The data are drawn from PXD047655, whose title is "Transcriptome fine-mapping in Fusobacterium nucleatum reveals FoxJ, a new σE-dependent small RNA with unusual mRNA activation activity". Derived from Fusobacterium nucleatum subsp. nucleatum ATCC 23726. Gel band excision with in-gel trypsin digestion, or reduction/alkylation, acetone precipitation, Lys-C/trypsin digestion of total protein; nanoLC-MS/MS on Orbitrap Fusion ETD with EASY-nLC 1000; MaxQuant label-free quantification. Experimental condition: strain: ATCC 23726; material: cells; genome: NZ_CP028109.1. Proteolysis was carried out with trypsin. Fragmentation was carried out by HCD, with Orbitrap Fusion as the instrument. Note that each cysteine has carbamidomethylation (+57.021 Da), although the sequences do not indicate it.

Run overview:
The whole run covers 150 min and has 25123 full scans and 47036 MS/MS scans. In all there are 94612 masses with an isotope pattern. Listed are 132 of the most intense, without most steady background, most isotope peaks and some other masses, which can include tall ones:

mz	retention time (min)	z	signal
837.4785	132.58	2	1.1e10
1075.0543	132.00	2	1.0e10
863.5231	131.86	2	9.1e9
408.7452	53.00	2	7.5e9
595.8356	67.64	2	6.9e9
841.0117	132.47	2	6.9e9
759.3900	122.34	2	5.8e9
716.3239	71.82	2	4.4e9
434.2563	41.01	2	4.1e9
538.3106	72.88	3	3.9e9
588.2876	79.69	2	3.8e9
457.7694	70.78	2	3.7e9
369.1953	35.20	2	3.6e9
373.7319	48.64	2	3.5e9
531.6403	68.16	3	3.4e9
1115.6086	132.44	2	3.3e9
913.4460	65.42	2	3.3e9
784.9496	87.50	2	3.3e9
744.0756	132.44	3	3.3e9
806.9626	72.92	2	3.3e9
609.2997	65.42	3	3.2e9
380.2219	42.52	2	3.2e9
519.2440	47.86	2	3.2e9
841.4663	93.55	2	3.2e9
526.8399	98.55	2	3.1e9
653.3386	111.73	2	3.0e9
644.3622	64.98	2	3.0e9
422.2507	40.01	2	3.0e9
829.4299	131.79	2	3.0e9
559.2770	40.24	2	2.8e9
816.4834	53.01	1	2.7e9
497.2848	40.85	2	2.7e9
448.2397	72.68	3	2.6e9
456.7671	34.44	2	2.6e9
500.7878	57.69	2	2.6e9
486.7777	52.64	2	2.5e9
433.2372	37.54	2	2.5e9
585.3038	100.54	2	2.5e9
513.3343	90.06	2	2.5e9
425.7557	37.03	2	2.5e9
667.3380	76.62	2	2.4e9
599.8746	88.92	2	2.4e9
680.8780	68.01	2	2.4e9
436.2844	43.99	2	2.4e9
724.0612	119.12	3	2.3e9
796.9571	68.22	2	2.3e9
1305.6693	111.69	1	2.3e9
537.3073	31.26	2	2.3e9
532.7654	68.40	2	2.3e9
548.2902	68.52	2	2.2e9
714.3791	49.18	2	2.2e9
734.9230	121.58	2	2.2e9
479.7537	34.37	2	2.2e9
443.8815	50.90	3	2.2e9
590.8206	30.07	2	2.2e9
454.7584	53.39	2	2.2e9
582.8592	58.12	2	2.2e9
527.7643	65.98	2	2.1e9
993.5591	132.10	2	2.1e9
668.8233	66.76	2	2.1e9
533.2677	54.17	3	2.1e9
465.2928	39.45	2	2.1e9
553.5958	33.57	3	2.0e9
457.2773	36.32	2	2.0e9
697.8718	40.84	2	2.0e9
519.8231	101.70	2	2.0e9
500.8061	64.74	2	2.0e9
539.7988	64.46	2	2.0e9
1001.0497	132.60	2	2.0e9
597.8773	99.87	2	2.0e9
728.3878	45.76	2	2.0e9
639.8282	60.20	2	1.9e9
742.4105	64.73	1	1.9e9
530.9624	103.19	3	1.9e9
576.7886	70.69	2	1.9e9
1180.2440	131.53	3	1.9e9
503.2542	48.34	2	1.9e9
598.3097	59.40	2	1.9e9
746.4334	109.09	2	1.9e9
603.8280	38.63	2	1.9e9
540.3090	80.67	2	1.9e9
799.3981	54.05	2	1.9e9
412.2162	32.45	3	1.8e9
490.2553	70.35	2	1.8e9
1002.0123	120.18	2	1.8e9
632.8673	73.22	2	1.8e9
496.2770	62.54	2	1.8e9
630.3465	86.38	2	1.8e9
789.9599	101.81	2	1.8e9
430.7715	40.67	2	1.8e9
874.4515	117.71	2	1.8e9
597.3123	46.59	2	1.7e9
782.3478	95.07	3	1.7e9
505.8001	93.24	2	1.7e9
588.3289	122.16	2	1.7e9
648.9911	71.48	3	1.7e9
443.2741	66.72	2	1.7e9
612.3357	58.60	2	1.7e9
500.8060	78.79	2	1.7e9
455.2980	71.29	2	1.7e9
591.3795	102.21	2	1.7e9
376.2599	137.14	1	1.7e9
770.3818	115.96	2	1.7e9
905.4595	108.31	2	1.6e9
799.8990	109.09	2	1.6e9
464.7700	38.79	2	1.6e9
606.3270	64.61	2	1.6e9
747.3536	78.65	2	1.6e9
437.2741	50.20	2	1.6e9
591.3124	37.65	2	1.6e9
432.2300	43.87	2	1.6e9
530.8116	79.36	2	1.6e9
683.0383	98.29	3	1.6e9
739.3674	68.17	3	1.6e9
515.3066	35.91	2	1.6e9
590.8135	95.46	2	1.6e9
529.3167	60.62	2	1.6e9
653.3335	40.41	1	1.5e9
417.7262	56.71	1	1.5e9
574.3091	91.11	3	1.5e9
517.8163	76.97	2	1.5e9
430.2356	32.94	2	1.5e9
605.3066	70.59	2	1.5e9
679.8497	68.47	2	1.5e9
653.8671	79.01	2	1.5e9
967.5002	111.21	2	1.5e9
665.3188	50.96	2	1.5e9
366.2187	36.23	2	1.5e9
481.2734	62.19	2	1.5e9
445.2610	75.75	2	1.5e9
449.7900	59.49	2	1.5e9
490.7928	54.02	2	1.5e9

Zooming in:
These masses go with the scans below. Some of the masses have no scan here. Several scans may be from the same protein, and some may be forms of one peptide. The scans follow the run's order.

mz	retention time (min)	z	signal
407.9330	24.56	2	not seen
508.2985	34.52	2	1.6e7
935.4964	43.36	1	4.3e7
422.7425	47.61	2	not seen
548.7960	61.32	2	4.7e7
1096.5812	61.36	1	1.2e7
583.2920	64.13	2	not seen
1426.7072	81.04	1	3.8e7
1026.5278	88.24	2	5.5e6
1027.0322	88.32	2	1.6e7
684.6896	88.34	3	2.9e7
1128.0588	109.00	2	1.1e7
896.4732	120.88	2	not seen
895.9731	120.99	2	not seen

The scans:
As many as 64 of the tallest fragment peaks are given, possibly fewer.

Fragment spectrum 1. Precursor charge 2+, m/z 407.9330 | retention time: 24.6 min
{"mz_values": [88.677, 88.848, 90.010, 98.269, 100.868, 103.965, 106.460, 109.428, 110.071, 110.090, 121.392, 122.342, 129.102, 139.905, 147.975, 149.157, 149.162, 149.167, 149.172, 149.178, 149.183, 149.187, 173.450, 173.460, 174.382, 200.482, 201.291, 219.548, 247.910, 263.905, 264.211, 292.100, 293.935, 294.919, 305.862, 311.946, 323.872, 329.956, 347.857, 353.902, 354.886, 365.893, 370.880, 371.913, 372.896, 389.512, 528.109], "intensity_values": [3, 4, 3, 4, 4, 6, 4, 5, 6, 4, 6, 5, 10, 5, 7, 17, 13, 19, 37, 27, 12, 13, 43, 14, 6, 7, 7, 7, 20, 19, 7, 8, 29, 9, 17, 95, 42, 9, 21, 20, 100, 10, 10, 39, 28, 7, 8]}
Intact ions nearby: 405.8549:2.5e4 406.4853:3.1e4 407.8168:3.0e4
Identified fragments: nothing assigned
Match: unknown

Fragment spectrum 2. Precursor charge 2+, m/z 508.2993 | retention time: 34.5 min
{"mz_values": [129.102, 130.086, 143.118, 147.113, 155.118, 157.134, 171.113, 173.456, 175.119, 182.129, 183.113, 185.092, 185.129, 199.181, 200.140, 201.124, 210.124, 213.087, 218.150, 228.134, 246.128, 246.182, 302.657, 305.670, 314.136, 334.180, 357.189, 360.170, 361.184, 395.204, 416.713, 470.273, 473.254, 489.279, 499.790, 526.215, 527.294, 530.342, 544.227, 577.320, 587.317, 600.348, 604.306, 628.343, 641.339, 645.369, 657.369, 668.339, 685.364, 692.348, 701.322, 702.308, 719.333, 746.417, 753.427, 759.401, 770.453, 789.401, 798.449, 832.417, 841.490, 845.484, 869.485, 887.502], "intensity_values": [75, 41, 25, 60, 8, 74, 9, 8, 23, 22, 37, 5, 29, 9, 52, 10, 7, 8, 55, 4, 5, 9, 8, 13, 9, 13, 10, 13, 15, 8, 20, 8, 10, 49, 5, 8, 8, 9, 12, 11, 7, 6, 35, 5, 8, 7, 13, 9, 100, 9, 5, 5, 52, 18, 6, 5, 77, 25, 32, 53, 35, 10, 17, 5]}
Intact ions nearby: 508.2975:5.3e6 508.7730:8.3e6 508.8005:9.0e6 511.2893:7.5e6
Identified fragments: 129.10 = y1-H2O, 130.09 = y1-NH3, 147.11 = y1, 200.14 = y2-H2O, 201.12 = y2-NH3, 218.15 = y2, 305.67 = b6-H2O^2, 334.18 = b7-H2O^2, 357.19 = b3, 470.27 = b4, 499.79 = precursor-NH3^2, 527.29 = b5, 600.35 = a6, 628.34 = b6, 657.37 = a7, 668.34 = b7-NH3, 685.36 = b7, 770.45 = a8, 798.45 = b8, 841.49 = a9, 869.49 = b9
Match: RAEIGTGIAK [very high]
Source protein: DUF445 domain-containing protein (HMPREF0397_1151, D5RD66)

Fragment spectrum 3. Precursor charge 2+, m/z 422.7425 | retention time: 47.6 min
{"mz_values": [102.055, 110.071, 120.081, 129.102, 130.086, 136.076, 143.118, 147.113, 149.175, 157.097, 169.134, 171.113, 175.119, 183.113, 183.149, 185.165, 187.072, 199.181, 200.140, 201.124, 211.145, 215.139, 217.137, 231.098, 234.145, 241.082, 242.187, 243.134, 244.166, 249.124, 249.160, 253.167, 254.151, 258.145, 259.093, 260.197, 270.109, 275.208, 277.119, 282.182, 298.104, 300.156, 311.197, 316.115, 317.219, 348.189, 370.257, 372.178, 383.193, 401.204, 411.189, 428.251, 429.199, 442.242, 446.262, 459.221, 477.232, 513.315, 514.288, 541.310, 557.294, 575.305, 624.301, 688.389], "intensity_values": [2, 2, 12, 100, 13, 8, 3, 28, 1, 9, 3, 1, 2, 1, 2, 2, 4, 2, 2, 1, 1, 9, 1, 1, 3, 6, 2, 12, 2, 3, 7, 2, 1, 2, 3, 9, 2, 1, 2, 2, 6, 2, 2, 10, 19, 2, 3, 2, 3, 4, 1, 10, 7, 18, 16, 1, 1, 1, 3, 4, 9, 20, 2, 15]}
Identified fragments: 102.06 = E immonium, 129.10 = a2, 130.09 = y1-NH3, 143.12 = GL-CO internal, 147.11 = y1, 157.10 = b2, 171.11 = GL internal, 187.07 = EG internal, 215.14 = IE-CO internal, 231.10 = EE-CO internal, 241.08 = EE-H2O internal, 242.19 = a3, 243.13 = IE internal, 259.09 = EE internal, 260.20 = y2, 298.10 = EEG-H2O internal, 300.16 = EGL internal, 316.12 = EEG internal, 317.22 = y3, 372.18 = IEE internal, 428.25 = y4-H2O, 429.20 = IEEG internal, 446.26 = y4, 557.29 = y5-H2O, 575.31 = y5, 688.39 = y6
Match: GVIEEGLK [very high]
Source protein: 2-hydroxyglutaryl-CoA dehydratase (HMPREF0397_0892, D5RCF7)

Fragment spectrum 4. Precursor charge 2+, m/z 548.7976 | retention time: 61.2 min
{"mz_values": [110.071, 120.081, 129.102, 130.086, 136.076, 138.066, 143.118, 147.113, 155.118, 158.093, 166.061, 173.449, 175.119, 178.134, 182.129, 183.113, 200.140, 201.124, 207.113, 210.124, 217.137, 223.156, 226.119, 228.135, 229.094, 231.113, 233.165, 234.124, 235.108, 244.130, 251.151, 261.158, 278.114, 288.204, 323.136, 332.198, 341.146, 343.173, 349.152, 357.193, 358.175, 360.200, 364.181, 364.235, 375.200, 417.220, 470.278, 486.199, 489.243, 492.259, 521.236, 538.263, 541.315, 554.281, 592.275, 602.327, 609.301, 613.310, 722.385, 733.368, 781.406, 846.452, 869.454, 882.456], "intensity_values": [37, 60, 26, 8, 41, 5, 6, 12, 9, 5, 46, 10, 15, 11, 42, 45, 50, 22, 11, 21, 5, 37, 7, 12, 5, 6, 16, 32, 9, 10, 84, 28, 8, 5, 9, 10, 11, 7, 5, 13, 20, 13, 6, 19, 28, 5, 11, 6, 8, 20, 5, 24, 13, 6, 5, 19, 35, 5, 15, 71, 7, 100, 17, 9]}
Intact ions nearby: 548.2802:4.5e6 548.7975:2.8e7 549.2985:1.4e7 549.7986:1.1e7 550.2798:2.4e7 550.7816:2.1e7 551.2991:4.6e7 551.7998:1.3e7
Identified fragments: 110.07 = H immonium, 158.09 = y1-NH3, 175.12 = y1, 223.16 = a2, 251.15 = b2, 343.17 = y3-NH3, 360.20 = y3, 364.24 = b3, 417.22 = b7-H2O^2, 489.24 = y4, 492.26 = y8^2, 602.33 = y5, 733.37 = y6, 846.45 = y7
Match: IHLMLENAR [high]
Source protein: 2-hydroxyglutaryl-CoA dehydratase (HMPREF0397_0892, D5RCF7)
Looks chimeric with: QVFLAYNNK, 2+, precursor 548.79. Ions: 147.11 = y1, 228.14 = b2, 261.16 = y2, 375.20 = y3, 538.26 = y4, 609.30 = y5, 722.39 = b6, 869.45 = y7

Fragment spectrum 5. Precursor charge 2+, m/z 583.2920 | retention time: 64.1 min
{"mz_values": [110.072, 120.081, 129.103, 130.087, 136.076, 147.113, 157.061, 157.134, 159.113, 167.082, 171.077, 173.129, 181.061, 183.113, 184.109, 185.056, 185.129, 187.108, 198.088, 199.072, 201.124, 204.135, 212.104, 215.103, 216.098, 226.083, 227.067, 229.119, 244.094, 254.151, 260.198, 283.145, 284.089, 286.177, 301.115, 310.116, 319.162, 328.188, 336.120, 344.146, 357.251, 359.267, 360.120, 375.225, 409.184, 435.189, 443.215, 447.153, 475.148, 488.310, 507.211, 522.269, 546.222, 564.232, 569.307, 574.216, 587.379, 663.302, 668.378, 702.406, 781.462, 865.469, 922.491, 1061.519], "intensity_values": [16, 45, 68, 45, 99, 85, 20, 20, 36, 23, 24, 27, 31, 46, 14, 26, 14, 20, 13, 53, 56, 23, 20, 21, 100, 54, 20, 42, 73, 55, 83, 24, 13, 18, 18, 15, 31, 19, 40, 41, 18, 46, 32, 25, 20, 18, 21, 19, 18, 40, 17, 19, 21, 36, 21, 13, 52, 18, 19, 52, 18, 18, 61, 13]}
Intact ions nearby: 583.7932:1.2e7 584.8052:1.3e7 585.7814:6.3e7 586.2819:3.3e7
Identified fragments: 129.10 = y1-H2O, 130.09 = y1-NH3, 136.08 = Y immonium, 147.11 = y1, 187.11 = DV-CO internal, 201.12 = VE-CO internal, 215.10 = DV internal, 216.10 = a2, 226.08 = b2-H2O, 227.07 = b2-NH3, 229.12 = VE internal, 244.09 = b2, 260.20 = y2, 284.09 = b3-NH3, 301.12 = b3, 328.19 = VEV internal, 336.12 = GYD internal, 344.15 = DVE internal, 359.27 = y3, 435.19 = GYDV internal, 443.22 = DVEV internal, 447.15 = b4-NH3, 488.31 = y4, 507.21 = YDVE internal, 587.38 = y5, 702.41 = y6, 865.47 = y7, 922.49 = y8
Match: NEGYDVEVLK [very high]
Source protein: 2-hydroxyglutaryl-CoA dehydratase (HMPREF0397_0892, D5RCF7)

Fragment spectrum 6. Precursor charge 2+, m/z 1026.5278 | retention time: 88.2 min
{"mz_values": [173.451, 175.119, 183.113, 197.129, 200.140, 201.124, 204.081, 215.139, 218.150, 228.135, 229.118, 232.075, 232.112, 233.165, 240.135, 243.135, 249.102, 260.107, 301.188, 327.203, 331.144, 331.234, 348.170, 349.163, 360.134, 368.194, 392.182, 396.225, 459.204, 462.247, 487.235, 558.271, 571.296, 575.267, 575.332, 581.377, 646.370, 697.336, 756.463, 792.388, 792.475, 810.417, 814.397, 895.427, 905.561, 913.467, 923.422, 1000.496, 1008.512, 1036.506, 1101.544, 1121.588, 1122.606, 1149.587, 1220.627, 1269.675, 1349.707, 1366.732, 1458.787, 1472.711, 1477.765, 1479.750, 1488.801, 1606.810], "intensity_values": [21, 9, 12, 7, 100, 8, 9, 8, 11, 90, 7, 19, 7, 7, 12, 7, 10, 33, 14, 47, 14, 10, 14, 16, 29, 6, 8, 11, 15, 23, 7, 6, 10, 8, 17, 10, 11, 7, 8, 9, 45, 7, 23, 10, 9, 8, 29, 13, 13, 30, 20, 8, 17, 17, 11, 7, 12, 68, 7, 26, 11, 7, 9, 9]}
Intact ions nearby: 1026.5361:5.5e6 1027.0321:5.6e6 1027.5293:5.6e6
Identified fragments: 200.14 = a2, 201.12 = y2-NH3, 204.08 = CA-CO internal, 218.15 = y2, 228.14 = b2, 232.08 = CA internal, 232.11 = VC-CO internal, 260.11 = VC internal, 327.20 = b3, 331.14 = VCA internal, 331.23 = y3, 349.16 = PNH internal, 360.13 = CAQ internal, 459.20 = VCAQ internal, 462.25 = LPNH internal, 487.24 = b4, 558.27 = b5, 575.27 = PFGCL internal, 575.33 = PNHII internal, 581.38 = y5, 646.37 = PNHIIA internal, 792.48 = y7, 905.56 = y8, 1122.61 = y10, 1269.68 = y11, 1349.71 = y12-NH3, 1366.73 = y12, 1477.77 = y13-NH3
Match: NIVCAQPFGCLPNHIIAK [very high]
Source protein: 2-hydroxyglutaryl-CoA dehydratase (HMPREF0397_0892, D5RCF7)

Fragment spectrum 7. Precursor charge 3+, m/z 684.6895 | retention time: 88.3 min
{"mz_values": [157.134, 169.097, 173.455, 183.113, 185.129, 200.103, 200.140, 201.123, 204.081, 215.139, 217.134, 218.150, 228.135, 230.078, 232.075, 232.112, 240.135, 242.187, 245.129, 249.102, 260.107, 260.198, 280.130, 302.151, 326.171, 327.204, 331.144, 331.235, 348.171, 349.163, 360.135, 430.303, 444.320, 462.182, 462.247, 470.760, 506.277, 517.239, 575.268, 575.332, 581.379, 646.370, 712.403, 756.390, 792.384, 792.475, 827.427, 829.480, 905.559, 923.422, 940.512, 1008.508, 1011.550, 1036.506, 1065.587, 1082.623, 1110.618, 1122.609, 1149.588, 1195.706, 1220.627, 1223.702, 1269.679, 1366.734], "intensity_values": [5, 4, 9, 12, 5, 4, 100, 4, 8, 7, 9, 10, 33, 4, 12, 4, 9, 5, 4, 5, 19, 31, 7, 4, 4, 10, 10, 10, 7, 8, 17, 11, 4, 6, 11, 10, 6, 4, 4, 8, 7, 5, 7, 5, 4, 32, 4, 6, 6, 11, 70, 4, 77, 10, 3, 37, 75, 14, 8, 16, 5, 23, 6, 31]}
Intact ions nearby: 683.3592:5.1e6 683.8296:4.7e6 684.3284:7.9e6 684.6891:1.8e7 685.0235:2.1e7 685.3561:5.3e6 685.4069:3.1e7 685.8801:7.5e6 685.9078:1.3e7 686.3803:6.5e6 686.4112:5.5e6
The same neutral mass as scan 6, in a different charge state and at about the same time. Shared peaks include that scan's y2, y3, y5, y7, y8, y10, y11 and y12.
Identified fragments: 200.14 = a2, 201.12 = y2-NH3, 218.15 = y2, 228.14 = b2, 302.15 = PFG internal, 327.20 = b3, 331.14 = VCA internal, 331.24 = y3, 349.16 = PNH internal, 360.14 = CAQ internal, 444.32 = y4, 462.18 = PFGC internal, 462.25 = LPNH internal, 575.27 = PFGCL internal, 575.33 = PNHII internal, 581.38 = y5, 646.37 = PNHIIA internal, 792.48 = y7, 905.56 = y8, 1065.59 = y9, 1122.61 = y10, 1269.68 = y11, 1366.73 = y12
Match: NIVCAQPFGCLPNHIIAK [very high]
Source protein: 2-hydroxyglutaryl-CoA dehydratase (HMPREF0397_0892, D5RCF7)

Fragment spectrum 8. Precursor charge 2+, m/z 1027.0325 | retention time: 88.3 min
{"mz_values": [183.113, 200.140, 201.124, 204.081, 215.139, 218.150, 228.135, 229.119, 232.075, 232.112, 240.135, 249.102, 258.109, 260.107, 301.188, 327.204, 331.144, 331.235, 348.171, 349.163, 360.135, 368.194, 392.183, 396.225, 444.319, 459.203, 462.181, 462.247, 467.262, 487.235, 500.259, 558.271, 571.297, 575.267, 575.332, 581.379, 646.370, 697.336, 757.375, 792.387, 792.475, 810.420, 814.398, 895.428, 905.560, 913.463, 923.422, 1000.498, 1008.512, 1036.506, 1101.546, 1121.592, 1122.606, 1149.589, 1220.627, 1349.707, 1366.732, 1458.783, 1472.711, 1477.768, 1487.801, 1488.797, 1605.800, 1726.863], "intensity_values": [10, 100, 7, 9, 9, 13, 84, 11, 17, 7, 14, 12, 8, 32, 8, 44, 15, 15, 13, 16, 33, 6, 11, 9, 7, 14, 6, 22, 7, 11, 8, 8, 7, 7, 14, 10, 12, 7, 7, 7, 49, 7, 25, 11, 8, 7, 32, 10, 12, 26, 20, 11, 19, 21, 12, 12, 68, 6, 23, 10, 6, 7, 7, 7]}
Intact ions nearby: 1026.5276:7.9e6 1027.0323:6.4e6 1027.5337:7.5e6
Identified fragments: 200.14 = a2, 201.12 = y2-NH3, 204.08 = CA-CO internal, 218.15 = y2, 228.14 = b2, 232.08 = CA internal, 232.11 = VC-CO internal, 260.11 = VC internal, 327.20 = b3, 331.14 = VCA internal, 331.24 = y3, 349.16 = PNH internal, 360.14 = CAQ internal, 444.32 = y4, 459.20 = VCAQ internal, 462.18 = PFGC internal, 462.25 = LPNH internal, 487.24 = b4, 558.27 = b5, 575.27 = PFGCL internal, 575.33 = PNHII internal, 581.38 = y5, 646.37 = PNHIIA internal, 792.48 = y7, 905.56 = y8, 1122.61 = y10, 1349.71 = y12-NH3, 1366.73 = y12, 1477.77 = y13-NH3
Match: NIVCAQPFGCLPNHIIAK isolated at M+1 [high]
Source protein: 2-hydroxyglutaryl-CoA dehydratase (HMPREF0397_0892, D5RCF7)

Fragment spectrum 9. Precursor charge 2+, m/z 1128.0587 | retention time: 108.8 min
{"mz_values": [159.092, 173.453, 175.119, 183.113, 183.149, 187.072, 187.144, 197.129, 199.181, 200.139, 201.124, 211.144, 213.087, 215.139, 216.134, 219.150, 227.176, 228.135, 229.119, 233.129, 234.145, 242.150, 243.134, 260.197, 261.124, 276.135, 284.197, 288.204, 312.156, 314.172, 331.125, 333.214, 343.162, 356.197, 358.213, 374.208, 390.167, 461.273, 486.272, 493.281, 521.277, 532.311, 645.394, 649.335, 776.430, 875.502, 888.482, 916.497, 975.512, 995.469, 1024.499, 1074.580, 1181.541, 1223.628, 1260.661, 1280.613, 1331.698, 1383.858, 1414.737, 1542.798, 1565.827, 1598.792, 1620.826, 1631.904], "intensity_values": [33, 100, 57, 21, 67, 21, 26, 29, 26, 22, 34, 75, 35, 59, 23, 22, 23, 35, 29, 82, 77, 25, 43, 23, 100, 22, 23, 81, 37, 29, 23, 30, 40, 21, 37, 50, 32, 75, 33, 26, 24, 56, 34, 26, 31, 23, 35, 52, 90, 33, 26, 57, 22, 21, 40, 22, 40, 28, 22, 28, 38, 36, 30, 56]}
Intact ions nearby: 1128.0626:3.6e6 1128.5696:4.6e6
Identified fragments: 159.09 = W immonium, 216.13 = y2-H2O, 228.14 = GAV internal, 233.13 = a2, 234.15 = y2, 242.15 = LAG internal, 261.12 = b2, 314.17 = ELA internal, 331.13 = SGGE internal, 333.21 = y3, 356.20 = b3-H2O, 358.21 = PIF internal, 374.21 = b3, 461.27 = y5, 486.27 = PIFQ internal, 493.28 = a4, 521.28 = b4, 532.31 = y6, 645.39 = y7, 649.34 = b5, 888.48 = y10, 975.51 = y11, 995.47 = b9, 1074.58 = y12, 1181.54 = b10, 1260.66 = y13, 1280.61 = b11, 1331.70 = y14, 1414.74 = y15-CH4SO, 1542.80 = y17-CH4SO
Match: YPIFQGAM(+15.99)AWVSGGELAGAVSK [very high]
Source protein: Putative enoyl-[acyl-carrier-protein] reductase II (fabI, D5RC53)

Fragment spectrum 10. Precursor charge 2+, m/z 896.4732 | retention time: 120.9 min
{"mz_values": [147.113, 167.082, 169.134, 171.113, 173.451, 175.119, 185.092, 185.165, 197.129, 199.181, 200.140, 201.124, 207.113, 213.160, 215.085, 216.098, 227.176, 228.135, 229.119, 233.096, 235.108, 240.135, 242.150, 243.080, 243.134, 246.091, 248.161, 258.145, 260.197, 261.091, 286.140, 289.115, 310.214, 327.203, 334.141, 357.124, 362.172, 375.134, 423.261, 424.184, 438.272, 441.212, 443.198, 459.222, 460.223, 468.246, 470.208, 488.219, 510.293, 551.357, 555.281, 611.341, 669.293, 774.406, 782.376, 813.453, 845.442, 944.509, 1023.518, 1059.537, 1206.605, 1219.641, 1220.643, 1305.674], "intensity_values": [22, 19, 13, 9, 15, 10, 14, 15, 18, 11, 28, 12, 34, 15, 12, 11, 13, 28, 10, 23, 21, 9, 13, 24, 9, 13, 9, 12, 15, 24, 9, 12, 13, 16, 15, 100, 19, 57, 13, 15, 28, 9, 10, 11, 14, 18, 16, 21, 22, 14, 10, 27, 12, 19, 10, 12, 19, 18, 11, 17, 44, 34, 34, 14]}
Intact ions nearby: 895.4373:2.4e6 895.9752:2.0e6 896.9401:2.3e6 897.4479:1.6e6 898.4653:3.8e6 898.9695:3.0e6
Identified fragments: 147.11 = y1, 171.11 = b2, 240.14 = b3-H2O, 258.15 = b3, 441.21 = b5-H2O, 459.22 = b5, 555.28 = b6-NH3, 669.29 = y5, 782.38 = y6, 1023.52 = y8, 1219.64 = y10, 1220.64 = y10 M+1
Match: GISSNIPVIQIFDMEK isolated at M+1 [high]
Source protein: Uncharacterized protein (HMPREF0397_0183, D5RAE8)

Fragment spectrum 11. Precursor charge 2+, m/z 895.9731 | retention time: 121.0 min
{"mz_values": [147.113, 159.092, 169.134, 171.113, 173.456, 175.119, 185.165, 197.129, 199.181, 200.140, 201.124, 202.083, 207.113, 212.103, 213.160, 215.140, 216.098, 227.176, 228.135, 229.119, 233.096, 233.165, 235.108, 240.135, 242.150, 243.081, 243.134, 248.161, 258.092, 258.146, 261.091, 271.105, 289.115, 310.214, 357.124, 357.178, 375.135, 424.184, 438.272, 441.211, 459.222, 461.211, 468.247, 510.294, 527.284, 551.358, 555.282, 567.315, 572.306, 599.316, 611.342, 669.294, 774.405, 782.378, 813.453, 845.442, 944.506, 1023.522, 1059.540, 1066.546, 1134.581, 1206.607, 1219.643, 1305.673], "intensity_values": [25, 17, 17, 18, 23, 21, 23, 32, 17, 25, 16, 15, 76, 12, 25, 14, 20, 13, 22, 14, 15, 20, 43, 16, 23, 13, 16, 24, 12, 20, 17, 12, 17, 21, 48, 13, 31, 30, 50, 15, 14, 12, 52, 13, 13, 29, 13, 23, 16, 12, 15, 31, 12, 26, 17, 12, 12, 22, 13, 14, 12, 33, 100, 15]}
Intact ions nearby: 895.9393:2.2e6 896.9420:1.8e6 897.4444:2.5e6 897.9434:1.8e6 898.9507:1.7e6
Identified fragments: 147.11 = y1, 171.11 = b2, 240.14 = b3-H2O, 258.15 = b3, 271.11 = SSN-H2O internal, 289.12 = SSN internal, 310.21 = IPV internal, 438.27 = PVIQ internal, 441.21 = b5-H2O, 459.22 = b5, 551.36 = PVIQI internal, 555.28 = b6-NH3, 572.31 = b6, 669.29 = y5, 782.38 = y6, 1023.52 = y8, 1219.64 = y10
Match: GISSNIPVIQIFDMEK [very high]
Source protein: Uncharacterized protein (HMPREF0397_0183, D5RAE8)
Looks chimeric with: EMNLVFDVAYTSYLK, 2+, precursor 896.95. Ions: 261.09 = b2, 375.14 = b3, 510.29 = y4, 611.34 = y5, 774.41 = y6, 845.44 = y7, 944.51 = y8, 1059.54 = y9, 1206.61 = y10, 1305.67 = y11

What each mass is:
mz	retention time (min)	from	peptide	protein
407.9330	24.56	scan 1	no label	-
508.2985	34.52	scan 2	RAEIGTGIAK	DUF445 domain-containing protein (D5RD66)
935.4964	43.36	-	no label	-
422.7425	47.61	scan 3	GVIEEGLK	2-hydroxyglutaryl-CoA dehydratase (D5RCF7)
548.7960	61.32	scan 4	IHLMLENAR	2-hydroxyglutaryl-CoA dehydratase (D5RCF7)
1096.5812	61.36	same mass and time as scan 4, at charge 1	IHLMLENAR	2-hydroxyglutaryl-CoA dehydratase (D5RCF7)
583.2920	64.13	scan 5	NEGYDVEVLK	2-hydroxyglutaryl-CoA dehydratase (D5RCF7)
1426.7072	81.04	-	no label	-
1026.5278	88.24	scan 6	NIVCAQPFGCLPNHIIAK	2-hydroxyglutaryl-CoA dehydratase (D5RCF7)
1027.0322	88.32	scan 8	NIVCAQPFGCLPNHIIAK isolated at M+1	2-hydroxyglutaryl-CoA dehydratase (D5RCF7)
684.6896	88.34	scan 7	NIVCAQPFGCLPNHIIAK	2-hydroxyglutaryl-CoA dehydratase (D5RCF7)
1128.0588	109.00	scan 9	YPIFQGAM(+15.99)AWVSGGELAGAVSK	fabI
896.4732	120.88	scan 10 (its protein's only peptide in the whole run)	GISSNIPVIQIFDMEK isolated at M+1	Uncharacterized protein (D5RAE8) (rests on one peptide)
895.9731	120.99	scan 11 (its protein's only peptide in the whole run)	GISSNIPVIQIFDMEK	Uncharacterized protein (D5RAE8) (rests on one peptide)

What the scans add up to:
- Scans 3, 4, 5, 6, 7 and 8: 4 peptides of 2-hydroxyglutaryl-CoA dehydratase (HMPREF0397_0892, D5RCF7). These scans cover residues 26-35, 40-47, 340-357 and 390-398 of its 407 residues.